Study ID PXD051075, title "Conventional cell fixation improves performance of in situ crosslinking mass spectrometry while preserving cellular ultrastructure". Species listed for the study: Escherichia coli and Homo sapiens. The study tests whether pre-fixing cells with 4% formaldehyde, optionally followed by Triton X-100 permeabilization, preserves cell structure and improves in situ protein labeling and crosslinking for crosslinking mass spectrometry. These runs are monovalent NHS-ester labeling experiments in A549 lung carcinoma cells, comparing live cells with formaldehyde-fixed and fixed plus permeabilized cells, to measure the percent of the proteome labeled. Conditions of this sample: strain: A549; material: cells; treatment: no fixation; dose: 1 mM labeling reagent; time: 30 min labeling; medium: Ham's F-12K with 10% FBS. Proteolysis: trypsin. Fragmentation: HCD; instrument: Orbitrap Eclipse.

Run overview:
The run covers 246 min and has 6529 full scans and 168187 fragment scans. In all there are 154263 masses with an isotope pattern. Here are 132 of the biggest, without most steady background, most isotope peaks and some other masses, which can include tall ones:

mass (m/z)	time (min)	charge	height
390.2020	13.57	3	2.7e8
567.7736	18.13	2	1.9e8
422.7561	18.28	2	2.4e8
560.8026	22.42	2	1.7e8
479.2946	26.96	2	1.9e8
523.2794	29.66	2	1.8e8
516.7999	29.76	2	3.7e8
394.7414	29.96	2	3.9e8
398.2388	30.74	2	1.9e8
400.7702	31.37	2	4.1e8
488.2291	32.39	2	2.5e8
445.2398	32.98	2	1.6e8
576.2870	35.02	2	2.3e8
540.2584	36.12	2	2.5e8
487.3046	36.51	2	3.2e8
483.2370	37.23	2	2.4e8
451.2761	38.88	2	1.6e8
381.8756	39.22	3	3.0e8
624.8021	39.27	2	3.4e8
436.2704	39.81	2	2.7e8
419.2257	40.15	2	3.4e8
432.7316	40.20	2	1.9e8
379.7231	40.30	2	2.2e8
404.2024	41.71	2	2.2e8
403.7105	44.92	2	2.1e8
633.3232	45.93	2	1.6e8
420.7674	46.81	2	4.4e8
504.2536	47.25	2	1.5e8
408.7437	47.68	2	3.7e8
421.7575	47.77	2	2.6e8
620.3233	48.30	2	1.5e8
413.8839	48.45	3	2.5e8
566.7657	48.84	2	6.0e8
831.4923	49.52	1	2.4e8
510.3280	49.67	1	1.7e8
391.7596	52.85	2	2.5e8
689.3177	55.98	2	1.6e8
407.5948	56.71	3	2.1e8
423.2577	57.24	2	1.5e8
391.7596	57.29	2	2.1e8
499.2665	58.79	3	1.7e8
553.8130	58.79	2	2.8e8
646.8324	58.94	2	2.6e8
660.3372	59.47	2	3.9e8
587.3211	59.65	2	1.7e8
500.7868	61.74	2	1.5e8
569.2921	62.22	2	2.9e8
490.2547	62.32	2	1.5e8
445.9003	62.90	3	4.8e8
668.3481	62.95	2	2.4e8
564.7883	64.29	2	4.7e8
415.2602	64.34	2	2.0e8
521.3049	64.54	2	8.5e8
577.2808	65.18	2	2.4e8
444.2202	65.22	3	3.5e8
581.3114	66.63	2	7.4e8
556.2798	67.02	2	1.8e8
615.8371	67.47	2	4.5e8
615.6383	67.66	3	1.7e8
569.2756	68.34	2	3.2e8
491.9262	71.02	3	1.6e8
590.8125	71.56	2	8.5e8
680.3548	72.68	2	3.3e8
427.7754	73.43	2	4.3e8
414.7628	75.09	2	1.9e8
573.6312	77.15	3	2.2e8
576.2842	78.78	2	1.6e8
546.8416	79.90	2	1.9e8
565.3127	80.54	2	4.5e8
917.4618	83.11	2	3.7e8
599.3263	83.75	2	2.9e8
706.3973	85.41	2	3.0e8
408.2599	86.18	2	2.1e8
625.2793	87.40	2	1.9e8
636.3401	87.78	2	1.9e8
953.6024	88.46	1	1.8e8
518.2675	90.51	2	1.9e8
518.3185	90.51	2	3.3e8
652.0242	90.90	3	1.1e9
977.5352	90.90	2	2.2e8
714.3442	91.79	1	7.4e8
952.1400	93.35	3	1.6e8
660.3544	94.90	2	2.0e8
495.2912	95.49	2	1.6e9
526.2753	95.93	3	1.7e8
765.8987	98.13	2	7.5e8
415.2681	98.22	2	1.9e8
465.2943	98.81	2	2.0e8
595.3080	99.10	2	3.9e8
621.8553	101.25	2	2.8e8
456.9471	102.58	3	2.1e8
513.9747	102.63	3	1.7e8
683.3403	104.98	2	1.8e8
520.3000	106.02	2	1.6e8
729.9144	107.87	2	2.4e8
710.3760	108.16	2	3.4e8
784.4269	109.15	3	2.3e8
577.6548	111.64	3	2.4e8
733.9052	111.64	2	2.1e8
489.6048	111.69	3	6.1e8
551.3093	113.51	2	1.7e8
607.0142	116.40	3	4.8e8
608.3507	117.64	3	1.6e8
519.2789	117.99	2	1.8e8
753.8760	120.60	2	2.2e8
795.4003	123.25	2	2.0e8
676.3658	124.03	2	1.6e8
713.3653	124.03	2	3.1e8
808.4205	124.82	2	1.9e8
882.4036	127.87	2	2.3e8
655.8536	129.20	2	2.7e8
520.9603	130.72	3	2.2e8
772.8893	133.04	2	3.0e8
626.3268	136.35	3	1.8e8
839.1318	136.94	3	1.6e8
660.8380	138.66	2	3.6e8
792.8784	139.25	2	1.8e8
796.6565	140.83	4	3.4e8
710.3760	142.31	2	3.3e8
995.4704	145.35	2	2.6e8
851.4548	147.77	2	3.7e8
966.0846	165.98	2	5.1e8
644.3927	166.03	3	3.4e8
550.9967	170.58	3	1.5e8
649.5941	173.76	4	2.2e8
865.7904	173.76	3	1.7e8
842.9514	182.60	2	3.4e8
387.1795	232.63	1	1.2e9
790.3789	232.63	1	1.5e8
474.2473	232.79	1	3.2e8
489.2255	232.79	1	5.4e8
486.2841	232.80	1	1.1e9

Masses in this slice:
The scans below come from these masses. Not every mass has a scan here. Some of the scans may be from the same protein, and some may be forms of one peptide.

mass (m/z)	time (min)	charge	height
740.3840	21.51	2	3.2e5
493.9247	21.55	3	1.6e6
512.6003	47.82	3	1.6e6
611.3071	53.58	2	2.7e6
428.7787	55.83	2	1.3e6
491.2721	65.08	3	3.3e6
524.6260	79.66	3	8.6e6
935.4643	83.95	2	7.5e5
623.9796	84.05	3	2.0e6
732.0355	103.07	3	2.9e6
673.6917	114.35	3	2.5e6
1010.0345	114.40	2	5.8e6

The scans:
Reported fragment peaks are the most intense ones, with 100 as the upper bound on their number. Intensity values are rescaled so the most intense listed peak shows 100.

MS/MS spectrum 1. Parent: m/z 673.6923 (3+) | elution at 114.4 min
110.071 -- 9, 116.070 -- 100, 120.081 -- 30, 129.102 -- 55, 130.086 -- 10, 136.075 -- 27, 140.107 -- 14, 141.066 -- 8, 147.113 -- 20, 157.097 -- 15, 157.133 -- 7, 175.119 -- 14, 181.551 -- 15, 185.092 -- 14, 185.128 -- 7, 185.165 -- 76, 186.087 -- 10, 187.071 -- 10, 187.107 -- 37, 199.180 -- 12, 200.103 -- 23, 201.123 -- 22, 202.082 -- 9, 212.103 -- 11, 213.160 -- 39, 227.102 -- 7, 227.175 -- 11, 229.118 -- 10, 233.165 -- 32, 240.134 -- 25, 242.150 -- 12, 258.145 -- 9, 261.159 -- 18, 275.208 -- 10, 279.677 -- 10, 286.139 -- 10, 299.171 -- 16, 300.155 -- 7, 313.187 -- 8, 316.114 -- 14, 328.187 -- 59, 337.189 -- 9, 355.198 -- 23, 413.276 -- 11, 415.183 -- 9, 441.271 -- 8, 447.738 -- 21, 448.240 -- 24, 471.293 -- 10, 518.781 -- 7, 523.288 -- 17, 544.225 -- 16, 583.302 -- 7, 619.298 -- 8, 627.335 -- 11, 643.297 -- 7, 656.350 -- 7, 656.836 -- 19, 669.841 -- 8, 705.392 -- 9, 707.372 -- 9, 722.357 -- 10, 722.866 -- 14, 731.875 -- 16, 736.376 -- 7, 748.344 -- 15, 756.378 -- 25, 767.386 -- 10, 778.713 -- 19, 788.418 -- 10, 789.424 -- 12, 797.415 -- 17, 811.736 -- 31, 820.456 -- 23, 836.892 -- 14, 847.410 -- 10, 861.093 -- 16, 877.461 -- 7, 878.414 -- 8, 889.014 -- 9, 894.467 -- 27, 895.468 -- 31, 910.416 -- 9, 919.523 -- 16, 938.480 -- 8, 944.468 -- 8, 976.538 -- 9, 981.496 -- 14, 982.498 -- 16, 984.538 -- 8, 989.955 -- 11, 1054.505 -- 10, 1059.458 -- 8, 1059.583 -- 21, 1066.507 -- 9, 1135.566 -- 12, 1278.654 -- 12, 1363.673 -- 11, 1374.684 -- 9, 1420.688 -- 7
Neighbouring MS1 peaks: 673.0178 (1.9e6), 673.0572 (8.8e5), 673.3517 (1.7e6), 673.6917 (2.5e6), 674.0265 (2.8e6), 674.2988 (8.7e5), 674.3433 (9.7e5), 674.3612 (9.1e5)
Peptide candidates:
1. IVDLGEEPEKPAPSLVGTAP 99%
Source protein: Tripartite motif-containing protein 16 (TRIM16, O95361) (or a close relative)
Interpreted peaks:
116.070,y1
185.165,a2
328.187,b3
213.160,b2
187.107,y2
756.378,b7
240.134,internal VGT-H2O
355.198,internal PEK
523.288,internal PEKPA
731.875,b14^2
316.114,internal GEE
722.866,b14-H2O^2
1278.654,b12
413.276,a4
627.335,b6
788.418,b15^2
286.139,internal DLG
415.183,internal DLGE
258.145,internal VGT
337.189,internal PEK-H2O
441.271,b4
300.155,internal LGE
Likely co-fragmented peptide: AQIAGYLYGVSPPDNPQVK (3+), giving y1 147.113, b2 200.103, b3 313.187, y4 471.293, y7 797.415, y8 894.467, y9 981.496

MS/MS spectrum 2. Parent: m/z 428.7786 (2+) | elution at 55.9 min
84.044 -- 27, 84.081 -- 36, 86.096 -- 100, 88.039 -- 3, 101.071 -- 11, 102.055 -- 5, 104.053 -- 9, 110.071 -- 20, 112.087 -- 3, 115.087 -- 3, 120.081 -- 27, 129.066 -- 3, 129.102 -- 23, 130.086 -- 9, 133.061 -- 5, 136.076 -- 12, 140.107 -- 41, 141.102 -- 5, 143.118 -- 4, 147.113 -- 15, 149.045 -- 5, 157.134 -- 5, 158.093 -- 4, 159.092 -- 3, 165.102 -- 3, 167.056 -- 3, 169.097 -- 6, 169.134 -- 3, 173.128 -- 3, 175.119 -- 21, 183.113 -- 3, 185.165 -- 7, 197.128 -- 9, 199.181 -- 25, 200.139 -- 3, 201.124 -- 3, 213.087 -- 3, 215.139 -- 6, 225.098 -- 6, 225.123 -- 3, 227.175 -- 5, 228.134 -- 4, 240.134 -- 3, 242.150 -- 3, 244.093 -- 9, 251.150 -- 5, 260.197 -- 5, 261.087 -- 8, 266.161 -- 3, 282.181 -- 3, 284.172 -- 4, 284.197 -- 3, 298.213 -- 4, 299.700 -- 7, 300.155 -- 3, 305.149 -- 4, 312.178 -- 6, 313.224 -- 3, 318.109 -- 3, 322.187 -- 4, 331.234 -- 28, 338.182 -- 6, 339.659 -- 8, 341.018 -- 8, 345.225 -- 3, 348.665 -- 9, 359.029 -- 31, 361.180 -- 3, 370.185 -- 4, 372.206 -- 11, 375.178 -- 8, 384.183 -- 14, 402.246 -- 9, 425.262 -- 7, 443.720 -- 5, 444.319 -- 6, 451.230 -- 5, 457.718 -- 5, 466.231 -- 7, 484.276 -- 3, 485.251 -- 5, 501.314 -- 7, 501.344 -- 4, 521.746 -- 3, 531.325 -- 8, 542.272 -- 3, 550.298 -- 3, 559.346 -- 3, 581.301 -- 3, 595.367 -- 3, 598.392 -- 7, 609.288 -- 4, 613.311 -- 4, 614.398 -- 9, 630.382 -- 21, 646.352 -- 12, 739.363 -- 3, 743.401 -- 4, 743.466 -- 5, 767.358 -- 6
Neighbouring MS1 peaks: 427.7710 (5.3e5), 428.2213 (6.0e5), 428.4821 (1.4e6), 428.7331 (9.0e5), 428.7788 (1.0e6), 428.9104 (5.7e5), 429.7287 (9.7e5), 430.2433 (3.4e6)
Peptide candidates:
1. IIADIK(+56.03)K 70%
Source protein: Charged multivesicular body protein 2a (CHMP2A, O43633) (or a close relative), if the peptide is right
Interpreted peaks:
86.096,imm L/I
84.081,imm K-NH3
331.234,y2
199.181,a2
129.102,y1-H2O
630.382,y5
147.113,y1
130.086,y1-NH3
444.319,y3
743.466,y6
227.175,b2
298.213,b3
313.224,y2-H2O
484.276,internal ADIK(+56.03)
88.039,imm D
559.346,y4
300.155,internal IAD

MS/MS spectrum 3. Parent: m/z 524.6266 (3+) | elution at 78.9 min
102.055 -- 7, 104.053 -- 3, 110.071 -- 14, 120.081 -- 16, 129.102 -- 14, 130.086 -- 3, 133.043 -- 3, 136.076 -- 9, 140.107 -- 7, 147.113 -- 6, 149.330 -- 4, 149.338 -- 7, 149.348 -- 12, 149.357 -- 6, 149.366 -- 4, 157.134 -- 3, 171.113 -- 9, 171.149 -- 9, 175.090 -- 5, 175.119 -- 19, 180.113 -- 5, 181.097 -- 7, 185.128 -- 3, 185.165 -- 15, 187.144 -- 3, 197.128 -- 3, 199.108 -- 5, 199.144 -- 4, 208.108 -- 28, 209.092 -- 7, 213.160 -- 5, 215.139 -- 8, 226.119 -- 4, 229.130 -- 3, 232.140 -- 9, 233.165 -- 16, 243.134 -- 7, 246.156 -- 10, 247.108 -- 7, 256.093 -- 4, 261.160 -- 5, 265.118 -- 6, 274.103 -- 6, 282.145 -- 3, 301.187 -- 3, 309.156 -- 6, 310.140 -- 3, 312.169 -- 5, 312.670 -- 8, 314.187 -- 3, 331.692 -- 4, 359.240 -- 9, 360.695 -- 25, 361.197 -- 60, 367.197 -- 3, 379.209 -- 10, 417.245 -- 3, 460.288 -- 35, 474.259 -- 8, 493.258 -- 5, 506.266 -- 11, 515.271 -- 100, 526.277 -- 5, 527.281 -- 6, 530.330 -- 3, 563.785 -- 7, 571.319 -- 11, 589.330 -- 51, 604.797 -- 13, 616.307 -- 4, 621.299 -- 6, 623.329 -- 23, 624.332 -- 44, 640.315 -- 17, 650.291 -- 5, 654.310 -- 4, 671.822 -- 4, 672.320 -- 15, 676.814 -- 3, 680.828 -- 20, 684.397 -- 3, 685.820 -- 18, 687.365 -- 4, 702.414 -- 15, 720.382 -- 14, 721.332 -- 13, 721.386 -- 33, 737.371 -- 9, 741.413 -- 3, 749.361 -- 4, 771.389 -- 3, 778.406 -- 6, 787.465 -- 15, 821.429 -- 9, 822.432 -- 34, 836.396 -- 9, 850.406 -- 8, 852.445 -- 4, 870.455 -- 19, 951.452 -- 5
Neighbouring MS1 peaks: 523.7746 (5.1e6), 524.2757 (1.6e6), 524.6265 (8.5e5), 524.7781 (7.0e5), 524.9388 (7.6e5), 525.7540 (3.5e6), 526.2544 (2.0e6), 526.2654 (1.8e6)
Peptide candidates:
1. REFRLEGEPVALR 90%
Source protein: Interleukin-1 receptor type 2 (IL1R2, P27930)
Interpreted peaks:
589.330,b4
208.108,b3-H2O^2
175.119,y1
870.455,y8
120.081,imm F
702.414,b5
571.319,b4-H2O
359.240,y3
102.055,imm E
852.445,y8-H2O
684.397,y6
741.413,y7
Likely co-fragmented peptide: QPTPPFFGR (2+), giving b2 226.119, y2 232.140, y3 379.209, y4 526.277, y5 623.329, y6 720.382, y7 821.429

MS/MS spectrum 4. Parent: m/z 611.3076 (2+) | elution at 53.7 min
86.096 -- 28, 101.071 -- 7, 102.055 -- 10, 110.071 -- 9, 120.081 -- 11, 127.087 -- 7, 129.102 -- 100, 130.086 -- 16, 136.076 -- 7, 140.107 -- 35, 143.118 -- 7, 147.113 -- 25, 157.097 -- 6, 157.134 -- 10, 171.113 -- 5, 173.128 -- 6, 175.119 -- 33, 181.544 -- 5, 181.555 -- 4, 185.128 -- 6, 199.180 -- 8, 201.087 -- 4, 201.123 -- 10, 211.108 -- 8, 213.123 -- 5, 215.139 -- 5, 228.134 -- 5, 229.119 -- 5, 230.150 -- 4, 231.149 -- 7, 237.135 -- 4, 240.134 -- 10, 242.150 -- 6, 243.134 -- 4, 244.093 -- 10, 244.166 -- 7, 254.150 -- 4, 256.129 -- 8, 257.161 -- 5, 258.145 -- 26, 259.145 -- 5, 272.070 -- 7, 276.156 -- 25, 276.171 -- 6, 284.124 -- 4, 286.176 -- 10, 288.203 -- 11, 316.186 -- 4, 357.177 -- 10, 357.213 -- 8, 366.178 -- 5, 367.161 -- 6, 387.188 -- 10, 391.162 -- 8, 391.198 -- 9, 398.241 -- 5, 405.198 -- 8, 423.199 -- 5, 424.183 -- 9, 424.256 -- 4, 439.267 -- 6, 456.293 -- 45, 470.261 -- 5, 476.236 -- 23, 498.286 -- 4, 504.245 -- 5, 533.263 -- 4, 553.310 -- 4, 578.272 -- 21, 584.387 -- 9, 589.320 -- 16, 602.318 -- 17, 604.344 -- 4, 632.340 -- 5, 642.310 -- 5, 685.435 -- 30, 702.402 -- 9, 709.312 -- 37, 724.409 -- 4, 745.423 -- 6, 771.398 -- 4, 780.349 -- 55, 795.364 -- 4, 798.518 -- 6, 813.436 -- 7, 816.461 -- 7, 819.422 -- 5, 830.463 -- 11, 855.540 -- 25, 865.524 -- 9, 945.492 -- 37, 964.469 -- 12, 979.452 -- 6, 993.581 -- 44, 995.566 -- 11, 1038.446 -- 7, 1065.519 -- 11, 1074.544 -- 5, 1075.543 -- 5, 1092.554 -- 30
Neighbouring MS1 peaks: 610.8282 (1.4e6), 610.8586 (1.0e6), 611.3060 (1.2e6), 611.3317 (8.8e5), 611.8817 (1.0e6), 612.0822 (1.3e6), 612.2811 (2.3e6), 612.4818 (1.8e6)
Peptide candidates:
1. GVTK(+56.03)AMGTMNR 90%
Source protein: Charged multivesicular body protein 2a (CHMP2A, O43633)
Interpreted peaks:
129.102,a2
780.349,y7
709.312,y6
175.119,y1
258.145,b3
578.272,y5
964.469,y8
1065.519,y9
240.134,b3-H2O
357.213,internal TK(+56.03)A
157.097,b2
230.150,a3
533.263,y9^2
424.256,b4-H2O

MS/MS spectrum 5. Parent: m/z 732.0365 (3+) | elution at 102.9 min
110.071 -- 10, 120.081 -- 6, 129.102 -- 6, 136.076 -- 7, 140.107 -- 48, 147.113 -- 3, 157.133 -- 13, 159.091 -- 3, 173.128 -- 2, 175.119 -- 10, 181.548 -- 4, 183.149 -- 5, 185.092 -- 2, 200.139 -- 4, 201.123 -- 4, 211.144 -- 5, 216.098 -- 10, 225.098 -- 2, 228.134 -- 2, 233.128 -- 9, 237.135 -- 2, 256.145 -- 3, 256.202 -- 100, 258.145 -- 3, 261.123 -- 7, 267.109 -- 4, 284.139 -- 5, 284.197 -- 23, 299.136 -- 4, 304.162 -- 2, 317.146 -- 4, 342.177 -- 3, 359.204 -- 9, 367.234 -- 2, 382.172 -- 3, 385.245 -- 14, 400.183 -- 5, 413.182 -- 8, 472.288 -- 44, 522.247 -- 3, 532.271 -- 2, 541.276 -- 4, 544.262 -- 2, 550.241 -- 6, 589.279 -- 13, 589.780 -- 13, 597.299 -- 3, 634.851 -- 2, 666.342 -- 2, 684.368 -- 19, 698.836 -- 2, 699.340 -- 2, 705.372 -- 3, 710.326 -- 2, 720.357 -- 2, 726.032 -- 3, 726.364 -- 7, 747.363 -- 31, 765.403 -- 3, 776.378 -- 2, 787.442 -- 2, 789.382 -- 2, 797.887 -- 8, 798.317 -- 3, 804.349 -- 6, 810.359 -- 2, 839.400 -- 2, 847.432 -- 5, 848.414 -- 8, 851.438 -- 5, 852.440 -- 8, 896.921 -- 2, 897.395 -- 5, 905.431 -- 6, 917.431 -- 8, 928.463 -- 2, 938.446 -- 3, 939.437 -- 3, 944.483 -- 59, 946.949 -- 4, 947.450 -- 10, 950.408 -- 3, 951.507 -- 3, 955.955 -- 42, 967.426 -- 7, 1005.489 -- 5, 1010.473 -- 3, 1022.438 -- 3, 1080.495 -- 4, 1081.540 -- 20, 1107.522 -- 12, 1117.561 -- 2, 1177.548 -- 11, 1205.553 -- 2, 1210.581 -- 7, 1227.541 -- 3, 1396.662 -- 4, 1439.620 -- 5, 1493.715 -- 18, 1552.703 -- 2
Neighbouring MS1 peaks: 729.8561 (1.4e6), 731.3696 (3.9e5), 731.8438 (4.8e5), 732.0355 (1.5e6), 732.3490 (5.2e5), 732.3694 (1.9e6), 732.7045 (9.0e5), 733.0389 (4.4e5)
Peptide candidates:
1. K(+56.03)VTNTTPWEHPYPDLPSR 90%
Source protein: Tripartite motif-containing protein 16 (TRIM16, O95361) (or a close relative)
Interpreted peaks:
256.202,a2
944.483,y8
472.288,y4
955.955,y16^2
747.363,y12^2
284.197,b2
1081.540,y9
684.368,y6
1493.715,y12
385.245,b3
157.133,a1
110.071,imm H
216.098,internal TN
947.450,y16-NH3^2
175.119,y1
359.204,y3
233.128,internal PY-CO
797.887,y13^2
848.414,y14^2
413.182,internal PWE
261.123,internal PY
136.076,imm Y
726.364,precursor-NH3^3
1210.581,y10
905.431,y15^2
550.241,internal PWEH
183.149,internal LP-CO
847.432,y7
211.144,internal LP
1005.489,y17^2
284.139,internal PW
946.949,y16-H2O^2
541.276,y9^2
299.136,internal TNT-H2O
317.146,internal TNT
1396.662,y11
267.109,internal EH
201.123,internal VT
159.091,imm W
342.177,y3-NH3
726.032,precursor-H2O^3
256.145,internal PW-CO
367.234,b3-H2O
185.092,internal PS
532.271,y9-H2O^2
699.340,y11^2+i
896.921,y15-NH3^2
839.400,y14-H2O^2
228.134,y4-NH3^2
698.836,y11^2
810.359,internal PWEHPY
173.128,internal VT-CO

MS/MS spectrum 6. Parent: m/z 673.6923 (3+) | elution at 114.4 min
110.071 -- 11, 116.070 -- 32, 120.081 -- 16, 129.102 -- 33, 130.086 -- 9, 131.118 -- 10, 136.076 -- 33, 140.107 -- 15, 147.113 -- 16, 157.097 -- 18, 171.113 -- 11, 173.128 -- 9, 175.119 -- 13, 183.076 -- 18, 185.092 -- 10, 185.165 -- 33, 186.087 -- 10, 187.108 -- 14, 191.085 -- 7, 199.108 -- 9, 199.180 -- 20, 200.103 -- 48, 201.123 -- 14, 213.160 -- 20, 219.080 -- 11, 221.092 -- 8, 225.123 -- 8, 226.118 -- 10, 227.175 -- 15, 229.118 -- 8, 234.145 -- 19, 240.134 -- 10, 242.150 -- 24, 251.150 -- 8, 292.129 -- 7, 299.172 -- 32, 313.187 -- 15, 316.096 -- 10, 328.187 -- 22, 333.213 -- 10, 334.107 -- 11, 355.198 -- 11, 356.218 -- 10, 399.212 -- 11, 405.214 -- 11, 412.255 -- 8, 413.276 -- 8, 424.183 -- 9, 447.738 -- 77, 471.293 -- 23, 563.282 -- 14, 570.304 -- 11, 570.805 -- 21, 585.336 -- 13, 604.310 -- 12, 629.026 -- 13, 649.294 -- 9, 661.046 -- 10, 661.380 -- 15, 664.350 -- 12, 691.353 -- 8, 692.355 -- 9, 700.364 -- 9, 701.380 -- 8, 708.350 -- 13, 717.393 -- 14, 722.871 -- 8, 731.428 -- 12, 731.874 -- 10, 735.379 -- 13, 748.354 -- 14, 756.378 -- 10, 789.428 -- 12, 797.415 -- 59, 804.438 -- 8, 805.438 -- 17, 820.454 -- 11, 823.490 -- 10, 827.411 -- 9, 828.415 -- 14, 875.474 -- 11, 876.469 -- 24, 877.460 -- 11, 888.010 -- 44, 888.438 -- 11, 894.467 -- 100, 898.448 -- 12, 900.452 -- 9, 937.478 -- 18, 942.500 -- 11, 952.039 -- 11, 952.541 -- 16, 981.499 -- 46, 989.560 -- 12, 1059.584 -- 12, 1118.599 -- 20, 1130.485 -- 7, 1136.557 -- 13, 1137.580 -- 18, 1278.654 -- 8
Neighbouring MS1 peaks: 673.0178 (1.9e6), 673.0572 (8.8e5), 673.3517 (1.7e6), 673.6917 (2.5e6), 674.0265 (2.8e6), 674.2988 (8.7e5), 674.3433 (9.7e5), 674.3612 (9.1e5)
Same precursor as scan 1 and at about the same time. Shared peaks include scan 1's b2, b3, b7, b12, b14^2, y1 and y2.
Peptide candidates:
1. IVDLGEEPEKPAPSLVGTAP 90%
Source protein: Tripartite motif-containing protein 16 (TRIM16, O95361) (or a close relative)
Interpreted peaks:
185.165,a2
116.070,y1
328.187,b3
213.160,b2
187.108,y2
604.310,b11^2
756.378,b7
731.874,b14^2
1278.654,b12
722.871,b14-H2O^2
Likely co-fragmented peptide: AQIAGYLYGVSPPDNPQVK (3+), giving y1 147.113, b2 200.103, b3 313.187, y4 471.293, y5 585.336, y6 700.364, b7 717.393, y7 797.415, y8 894.467, b9 937.478, y9 981.499

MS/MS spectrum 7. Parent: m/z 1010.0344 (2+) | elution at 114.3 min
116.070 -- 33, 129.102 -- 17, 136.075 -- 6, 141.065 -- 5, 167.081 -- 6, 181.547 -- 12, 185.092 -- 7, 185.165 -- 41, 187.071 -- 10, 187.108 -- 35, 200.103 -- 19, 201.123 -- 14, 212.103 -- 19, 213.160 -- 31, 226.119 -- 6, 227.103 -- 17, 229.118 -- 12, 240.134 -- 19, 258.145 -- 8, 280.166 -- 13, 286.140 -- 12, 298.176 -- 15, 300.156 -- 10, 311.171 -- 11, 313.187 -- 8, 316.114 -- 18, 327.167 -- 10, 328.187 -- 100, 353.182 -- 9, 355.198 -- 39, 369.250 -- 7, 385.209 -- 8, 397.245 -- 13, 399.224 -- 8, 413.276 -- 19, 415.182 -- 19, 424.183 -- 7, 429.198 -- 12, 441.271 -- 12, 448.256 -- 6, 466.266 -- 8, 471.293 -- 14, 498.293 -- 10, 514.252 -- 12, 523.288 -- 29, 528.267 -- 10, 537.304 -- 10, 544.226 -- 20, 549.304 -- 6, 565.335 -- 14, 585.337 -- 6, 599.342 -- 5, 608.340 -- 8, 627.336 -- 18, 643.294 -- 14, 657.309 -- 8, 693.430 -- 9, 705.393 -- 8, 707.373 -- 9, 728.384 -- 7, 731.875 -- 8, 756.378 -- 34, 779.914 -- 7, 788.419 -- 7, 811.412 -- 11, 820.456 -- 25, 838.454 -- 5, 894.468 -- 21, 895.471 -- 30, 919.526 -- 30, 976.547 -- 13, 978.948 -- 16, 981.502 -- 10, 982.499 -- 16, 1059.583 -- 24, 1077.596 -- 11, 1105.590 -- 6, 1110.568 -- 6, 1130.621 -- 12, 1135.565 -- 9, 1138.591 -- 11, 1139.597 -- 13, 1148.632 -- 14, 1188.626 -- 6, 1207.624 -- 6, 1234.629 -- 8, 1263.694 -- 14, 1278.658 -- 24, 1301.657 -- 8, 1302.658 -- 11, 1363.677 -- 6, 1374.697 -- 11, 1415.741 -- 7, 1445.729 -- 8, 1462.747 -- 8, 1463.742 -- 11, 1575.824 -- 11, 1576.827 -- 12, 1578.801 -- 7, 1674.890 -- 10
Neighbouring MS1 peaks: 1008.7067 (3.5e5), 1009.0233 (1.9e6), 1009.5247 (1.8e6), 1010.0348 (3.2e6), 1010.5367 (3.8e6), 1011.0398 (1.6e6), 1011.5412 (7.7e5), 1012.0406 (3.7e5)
The same neutral mass as scan 1, at another charge and at about the same time. Recurring here: scan 1's b4, b6, b7, b12, b14^2, b15^2, y1 and y2.
Peptide candidates:
1. IVDLGEEPEKPAPSLVGTAP 99%
Source protein: Tripartite motif-containing protein 16 (TRIM16, O95361) (or a close relative)
Interpreted peaks:
328.187,b3
185.165,a2
355.198,internal PEK
187.108,y2
756.378,b7
116.070,y1
213.160,b2
523.288,internal PEKPA
1278.658,b12
413.276,a4
240.134,internal VGT-H2O
415.182,internal DLGE
316.114,internal GEE
627.336,b6
298.176,internal PSL
1148.632,y12-H2O
1263.694,y13
565.335,internal PAPSLV
280.166,internal PSL-H2O
397.245,internal PSLV
429.198,internal LGEE
1576.827,b15+i
286.140,internal DLG
441.271,b4
1463.742,b14+i
1575.824,b15
327.167,y4-H2O
300.156,internal LGE
498.293,b5
1674.890,b16
353.182,internal PAPS
731.875,b14^2
1445.729,b14-NH3
466.266,internal PAPSL
385.209,internal VDLG
1462.747,b14
258.145,internal VGT
1578.801,y16
728.384,a7
788.419,b15^2
1110.568,b10
1207.624,b11
599.342,a6
Likely co-fragmented peptide: AQIAGYLYGVSPPDNPQVK (2+), giving b2 200.103, b3 313.187, y4 471.293, y5 585.337, y8 894.468, y9 981.502

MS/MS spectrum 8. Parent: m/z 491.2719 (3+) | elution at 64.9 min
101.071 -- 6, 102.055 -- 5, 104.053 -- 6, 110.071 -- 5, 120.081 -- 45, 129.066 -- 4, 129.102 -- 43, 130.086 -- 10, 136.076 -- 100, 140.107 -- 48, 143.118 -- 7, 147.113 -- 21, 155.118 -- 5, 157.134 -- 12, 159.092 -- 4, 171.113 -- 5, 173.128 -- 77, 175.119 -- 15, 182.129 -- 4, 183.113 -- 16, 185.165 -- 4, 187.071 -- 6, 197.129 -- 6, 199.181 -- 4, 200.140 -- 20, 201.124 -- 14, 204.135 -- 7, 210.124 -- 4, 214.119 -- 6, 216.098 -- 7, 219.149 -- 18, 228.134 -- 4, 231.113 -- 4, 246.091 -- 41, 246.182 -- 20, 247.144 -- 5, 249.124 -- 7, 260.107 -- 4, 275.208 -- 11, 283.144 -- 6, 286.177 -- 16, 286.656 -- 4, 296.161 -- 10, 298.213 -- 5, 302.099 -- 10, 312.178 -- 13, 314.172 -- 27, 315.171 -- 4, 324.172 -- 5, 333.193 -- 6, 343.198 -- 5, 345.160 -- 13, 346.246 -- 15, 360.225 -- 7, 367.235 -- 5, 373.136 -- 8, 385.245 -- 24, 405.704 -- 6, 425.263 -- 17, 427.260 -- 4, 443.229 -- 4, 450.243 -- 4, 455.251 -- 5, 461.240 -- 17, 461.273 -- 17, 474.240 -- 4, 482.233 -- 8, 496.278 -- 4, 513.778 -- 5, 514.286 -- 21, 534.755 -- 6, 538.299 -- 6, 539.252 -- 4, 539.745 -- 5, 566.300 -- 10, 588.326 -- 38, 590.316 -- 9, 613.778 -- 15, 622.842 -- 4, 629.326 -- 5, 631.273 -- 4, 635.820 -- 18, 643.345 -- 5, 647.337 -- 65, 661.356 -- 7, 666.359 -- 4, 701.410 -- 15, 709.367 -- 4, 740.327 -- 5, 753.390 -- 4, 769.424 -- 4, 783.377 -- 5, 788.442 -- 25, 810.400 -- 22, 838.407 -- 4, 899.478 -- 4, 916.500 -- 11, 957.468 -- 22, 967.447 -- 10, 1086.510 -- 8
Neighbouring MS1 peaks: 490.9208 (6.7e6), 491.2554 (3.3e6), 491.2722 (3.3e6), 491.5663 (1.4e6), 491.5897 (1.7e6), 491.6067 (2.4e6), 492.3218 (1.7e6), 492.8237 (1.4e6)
Peptide candidates:
1. QVLSQQSLYLHR 99%
Source protein: Tripartite motif-containing protein 16 (TRIM16, O95361) (or a close relative)
Interpreted peaks:
136.076,imm Y
588.326,y4
788.442,y6
200.140,a2
425.263,y3
701.410,y5
175.119,y1
312.178,y2
916.500,y7
566.300,y9^2
538.299,b5-H2O
101.071,a1
513.778,y8-H2O^2
110.071,imm H
228.134,b2
753.390,b7-H2O
450.243,y7-NH3^2
210.124,b2-H2O
899.478,y7-NH3
622.842,y10^2
666.359,b6-H2O

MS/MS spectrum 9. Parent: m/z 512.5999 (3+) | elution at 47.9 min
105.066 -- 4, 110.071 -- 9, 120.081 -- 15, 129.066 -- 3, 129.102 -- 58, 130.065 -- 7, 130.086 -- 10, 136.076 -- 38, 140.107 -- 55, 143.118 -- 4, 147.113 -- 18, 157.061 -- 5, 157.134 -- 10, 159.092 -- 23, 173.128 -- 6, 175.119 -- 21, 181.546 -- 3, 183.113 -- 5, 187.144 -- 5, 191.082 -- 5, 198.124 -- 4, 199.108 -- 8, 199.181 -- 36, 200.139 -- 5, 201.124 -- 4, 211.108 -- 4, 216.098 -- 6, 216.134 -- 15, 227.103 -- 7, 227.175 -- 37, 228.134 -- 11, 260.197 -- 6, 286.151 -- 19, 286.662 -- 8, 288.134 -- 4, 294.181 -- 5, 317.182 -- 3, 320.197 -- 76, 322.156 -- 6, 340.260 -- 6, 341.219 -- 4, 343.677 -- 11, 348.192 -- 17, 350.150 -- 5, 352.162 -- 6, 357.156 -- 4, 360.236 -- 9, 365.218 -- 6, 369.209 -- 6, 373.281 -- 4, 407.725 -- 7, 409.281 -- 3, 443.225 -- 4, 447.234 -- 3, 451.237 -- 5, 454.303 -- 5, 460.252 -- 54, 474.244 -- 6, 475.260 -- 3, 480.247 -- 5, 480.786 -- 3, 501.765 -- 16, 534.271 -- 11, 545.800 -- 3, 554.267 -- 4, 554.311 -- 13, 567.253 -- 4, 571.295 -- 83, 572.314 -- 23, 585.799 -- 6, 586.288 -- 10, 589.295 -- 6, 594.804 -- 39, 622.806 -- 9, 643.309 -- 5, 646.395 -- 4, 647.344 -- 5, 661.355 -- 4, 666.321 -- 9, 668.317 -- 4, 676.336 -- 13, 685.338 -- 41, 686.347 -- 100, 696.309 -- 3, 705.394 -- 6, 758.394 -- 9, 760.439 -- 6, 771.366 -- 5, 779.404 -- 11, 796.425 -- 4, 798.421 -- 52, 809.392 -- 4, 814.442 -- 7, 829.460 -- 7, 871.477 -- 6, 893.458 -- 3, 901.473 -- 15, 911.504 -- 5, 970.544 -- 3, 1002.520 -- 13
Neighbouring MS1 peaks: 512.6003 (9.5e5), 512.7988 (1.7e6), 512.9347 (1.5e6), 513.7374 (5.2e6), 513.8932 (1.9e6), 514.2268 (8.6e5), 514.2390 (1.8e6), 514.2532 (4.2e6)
Peptide candidates:
1. K(+56.03)YWTSKPEPSTR 90%
Source protein: Tripartite motif-containing protein 16 (TRIM16, O95361) (or a close relative)
Interpreted peaks:
686.347,y6
320.197,a2
460.252,y4
594.804,y10^2
136.076,imm Y
159.092,imm W
175.119,y1
348.192,b2
501.765,y9^2
216.134,internal SK
901.473,y8
676.336,y11^2
1002.520,y9
534.271,b3
343.677,y6^2
157.134,a1
586.288,y10-NH3^2
199.108,internal PE-CO
814.442,y7
227.103,internal PE
407.725,y7^2
589.295,y5
322.156,internal YW-CO
585.799,y10-H2O^2
451.237,y8^2
350.150,internal YW
796.425,y7-H2O
443.225,y4-NH3
198.124,internal SK-H2O
288.134,internal WT
317.182,internal TSK

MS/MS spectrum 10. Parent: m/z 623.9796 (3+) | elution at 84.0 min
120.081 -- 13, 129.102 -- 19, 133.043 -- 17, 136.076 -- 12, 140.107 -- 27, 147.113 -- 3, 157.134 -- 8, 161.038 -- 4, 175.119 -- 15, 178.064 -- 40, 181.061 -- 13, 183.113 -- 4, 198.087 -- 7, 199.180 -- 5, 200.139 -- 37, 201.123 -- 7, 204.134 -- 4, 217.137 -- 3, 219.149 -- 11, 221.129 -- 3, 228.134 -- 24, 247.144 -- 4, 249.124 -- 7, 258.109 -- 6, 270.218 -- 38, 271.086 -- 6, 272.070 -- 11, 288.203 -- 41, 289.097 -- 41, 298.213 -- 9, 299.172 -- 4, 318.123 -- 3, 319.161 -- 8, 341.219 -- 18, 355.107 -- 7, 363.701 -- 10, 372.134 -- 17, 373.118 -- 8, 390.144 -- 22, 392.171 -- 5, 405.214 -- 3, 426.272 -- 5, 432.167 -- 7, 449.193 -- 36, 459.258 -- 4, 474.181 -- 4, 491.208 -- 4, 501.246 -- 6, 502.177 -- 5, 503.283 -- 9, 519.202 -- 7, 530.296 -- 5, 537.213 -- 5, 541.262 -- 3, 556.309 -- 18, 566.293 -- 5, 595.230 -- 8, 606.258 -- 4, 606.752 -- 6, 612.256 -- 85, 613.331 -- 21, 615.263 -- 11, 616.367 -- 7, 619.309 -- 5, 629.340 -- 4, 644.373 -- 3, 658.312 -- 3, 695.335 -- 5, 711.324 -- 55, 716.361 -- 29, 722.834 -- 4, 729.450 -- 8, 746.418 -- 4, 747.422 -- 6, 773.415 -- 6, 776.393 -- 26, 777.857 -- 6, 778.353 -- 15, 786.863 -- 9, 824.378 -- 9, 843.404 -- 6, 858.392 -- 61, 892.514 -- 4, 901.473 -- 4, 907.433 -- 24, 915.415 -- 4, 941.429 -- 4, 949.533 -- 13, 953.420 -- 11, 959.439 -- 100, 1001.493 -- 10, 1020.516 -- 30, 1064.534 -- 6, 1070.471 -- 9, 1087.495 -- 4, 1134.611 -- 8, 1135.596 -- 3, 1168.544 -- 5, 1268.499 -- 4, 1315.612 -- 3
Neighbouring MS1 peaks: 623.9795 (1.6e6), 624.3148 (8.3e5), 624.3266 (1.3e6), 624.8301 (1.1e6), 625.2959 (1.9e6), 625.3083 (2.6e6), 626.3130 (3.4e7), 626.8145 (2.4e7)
Peptide candidates:
1. K(+56.03)LQEFSKEEEYDIR 90%
Source protein: Tripartite motif-containing protein 16 (TRIM16, O95361) (or a close relative)
Interpreted peaks:
288.203,y2
270.218,a2
778.353,y12-NH3^2
175.119,y1
120.081,imm F
136.076,imm Y
953.420,y7
786.863,y12^2
824.378,y6
298.213,b2
157.134,a1
777.857,y12-H2O^2
843.404,y13^2
695.335,y5
426.272,b3
1168.544,y9
566.293,y4
722.834,y11^2
459.258,b7^2
658.312,y10^2
1315.612,y10
541.262,y8^2

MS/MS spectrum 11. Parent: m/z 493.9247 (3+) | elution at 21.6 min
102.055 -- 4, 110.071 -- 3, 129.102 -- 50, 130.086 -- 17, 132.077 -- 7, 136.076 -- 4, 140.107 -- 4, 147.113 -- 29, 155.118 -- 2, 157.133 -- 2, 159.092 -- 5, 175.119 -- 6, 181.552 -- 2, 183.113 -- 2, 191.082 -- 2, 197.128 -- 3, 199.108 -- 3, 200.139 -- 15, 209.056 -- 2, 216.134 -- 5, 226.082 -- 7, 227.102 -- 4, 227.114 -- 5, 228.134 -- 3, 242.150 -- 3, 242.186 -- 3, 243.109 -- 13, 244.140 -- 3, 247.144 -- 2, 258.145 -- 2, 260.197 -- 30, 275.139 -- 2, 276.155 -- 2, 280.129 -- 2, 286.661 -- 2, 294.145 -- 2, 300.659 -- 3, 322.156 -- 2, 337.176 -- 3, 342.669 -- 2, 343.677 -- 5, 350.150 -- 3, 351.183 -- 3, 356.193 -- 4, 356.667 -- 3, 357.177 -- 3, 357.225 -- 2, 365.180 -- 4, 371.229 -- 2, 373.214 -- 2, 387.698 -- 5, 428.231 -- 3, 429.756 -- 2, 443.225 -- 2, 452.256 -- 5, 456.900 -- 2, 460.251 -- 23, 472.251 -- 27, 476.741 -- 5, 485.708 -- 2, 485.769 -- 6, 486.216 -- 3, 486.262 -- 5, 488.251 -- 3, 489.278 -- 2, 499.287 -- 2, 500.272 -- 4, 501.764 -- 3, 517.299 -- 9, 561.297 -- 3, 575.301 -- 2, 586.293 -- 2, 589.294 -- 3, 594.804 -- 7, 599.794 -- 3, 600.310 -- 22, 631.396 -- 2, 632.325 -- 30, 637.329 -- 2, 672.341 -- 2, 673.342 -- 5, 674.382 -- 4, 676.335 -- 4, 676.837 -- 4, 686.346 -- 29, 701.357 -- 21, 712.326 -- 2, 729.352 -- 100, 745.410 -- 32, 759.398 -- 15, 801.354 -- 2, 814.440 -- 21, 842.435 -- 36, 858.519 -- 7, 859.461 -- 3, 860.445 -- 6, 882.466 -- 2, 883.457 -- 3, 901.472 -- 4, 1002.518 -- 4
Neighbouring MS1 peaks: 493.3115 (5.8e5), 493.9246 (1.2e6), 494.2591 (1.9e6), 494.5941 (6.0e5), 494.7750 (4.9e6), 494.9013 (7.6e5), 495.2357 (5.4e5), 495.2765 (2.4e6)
Compared with scan 9, this peptide measures about 56.03 Da lighter. The peaks in common include scan 9's y6, y6^2, y7, y8, y9, y9^2, y10^2 and y11^2.
Peptide candidates:
1. KYWTSKPEPSTR 98%
Source protein: Tripartite motif-containing protein 16 (TRIM16, O95361) (or a close relative)
Interpreted peaks:
686.346,y6
460.251,y4
814.440,y7
594.804,y10^2
175.119,y1
159.092,imm W
343.677,y6^2
1002.518,y9
136.076,imm Y
676.837,y11^2+i
901.472,y8
676.335,y11^2
102.055,imm E
589.294,y5
501.764,y9^2
883.457,y8-H2O
488.251,precursor-NH3^3
586.293,y10-NH3^2
443.225,y4-NH3
275.139,b2-NH3
Likely co-fragmented peptide: SRLDQELK (2+), giving y1 147.113, b2 244.140, y2 260.197, b3 357.225, b4 472.251, y4 517.299, b5 600.310, y5 632.325, b6 729.352, y6 745.410, b7 842.435

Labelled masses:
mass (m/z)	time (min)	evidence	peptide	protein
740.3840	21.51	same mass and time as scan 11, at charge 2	KYWTSKPEPSTR	TRIM16 (or a close relative)
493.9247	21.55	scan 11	KYWTSKPEPSTR	TRIM16 (or a close relative)
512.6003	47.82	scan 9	K(+56.03)YWTSKPEPSTR	TRIM16 (or a close relative)
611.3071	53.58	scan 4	GVTK(+56.03)AMGTMNR	CHMP2A
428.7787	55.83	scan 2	IIADIK(+56.03)K (uncertain)	CHMP2A (or a close relative), if the peptide is right
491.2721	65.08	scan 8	QVLSQQSLYLHR	TRIM16 (or a close relative)
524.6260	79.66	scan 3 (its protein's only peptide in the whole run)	REFRLEGEPVALR	IL1R2 (rests on one peptide)
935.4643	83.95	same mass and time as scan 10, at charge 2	K(+56.03)LQEFSKEEEYDIR	TRIM16 (or a close relative)
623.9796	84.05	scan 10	K(+56.03)LQEFSKEEEYDIR	TRIM16 (or a close relative)
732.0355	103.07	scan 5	K(+56.03)VTNTTPWEHPYPDLPSR	TRIM16 (or a close relative)
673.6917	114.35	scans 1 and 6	IVDLGEEPEKPAPSLVGTAP	TRIM16 (or a close relative)
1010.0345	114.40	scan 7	IVDLGEEPEKPAPSLVGTAP	TRIM16 (or a close relative)

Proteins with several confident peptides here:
- Scans 1, 5, 6, 7, 8, 9, 10 and 11: 5 peptides of Tripartite motif-containing protein 16 (TRIM16, O95361). These scans cover residues 331-344, 354-365, 394-411, 417-428 and 545-564 of its 564 residues. Each could also come from a close relative.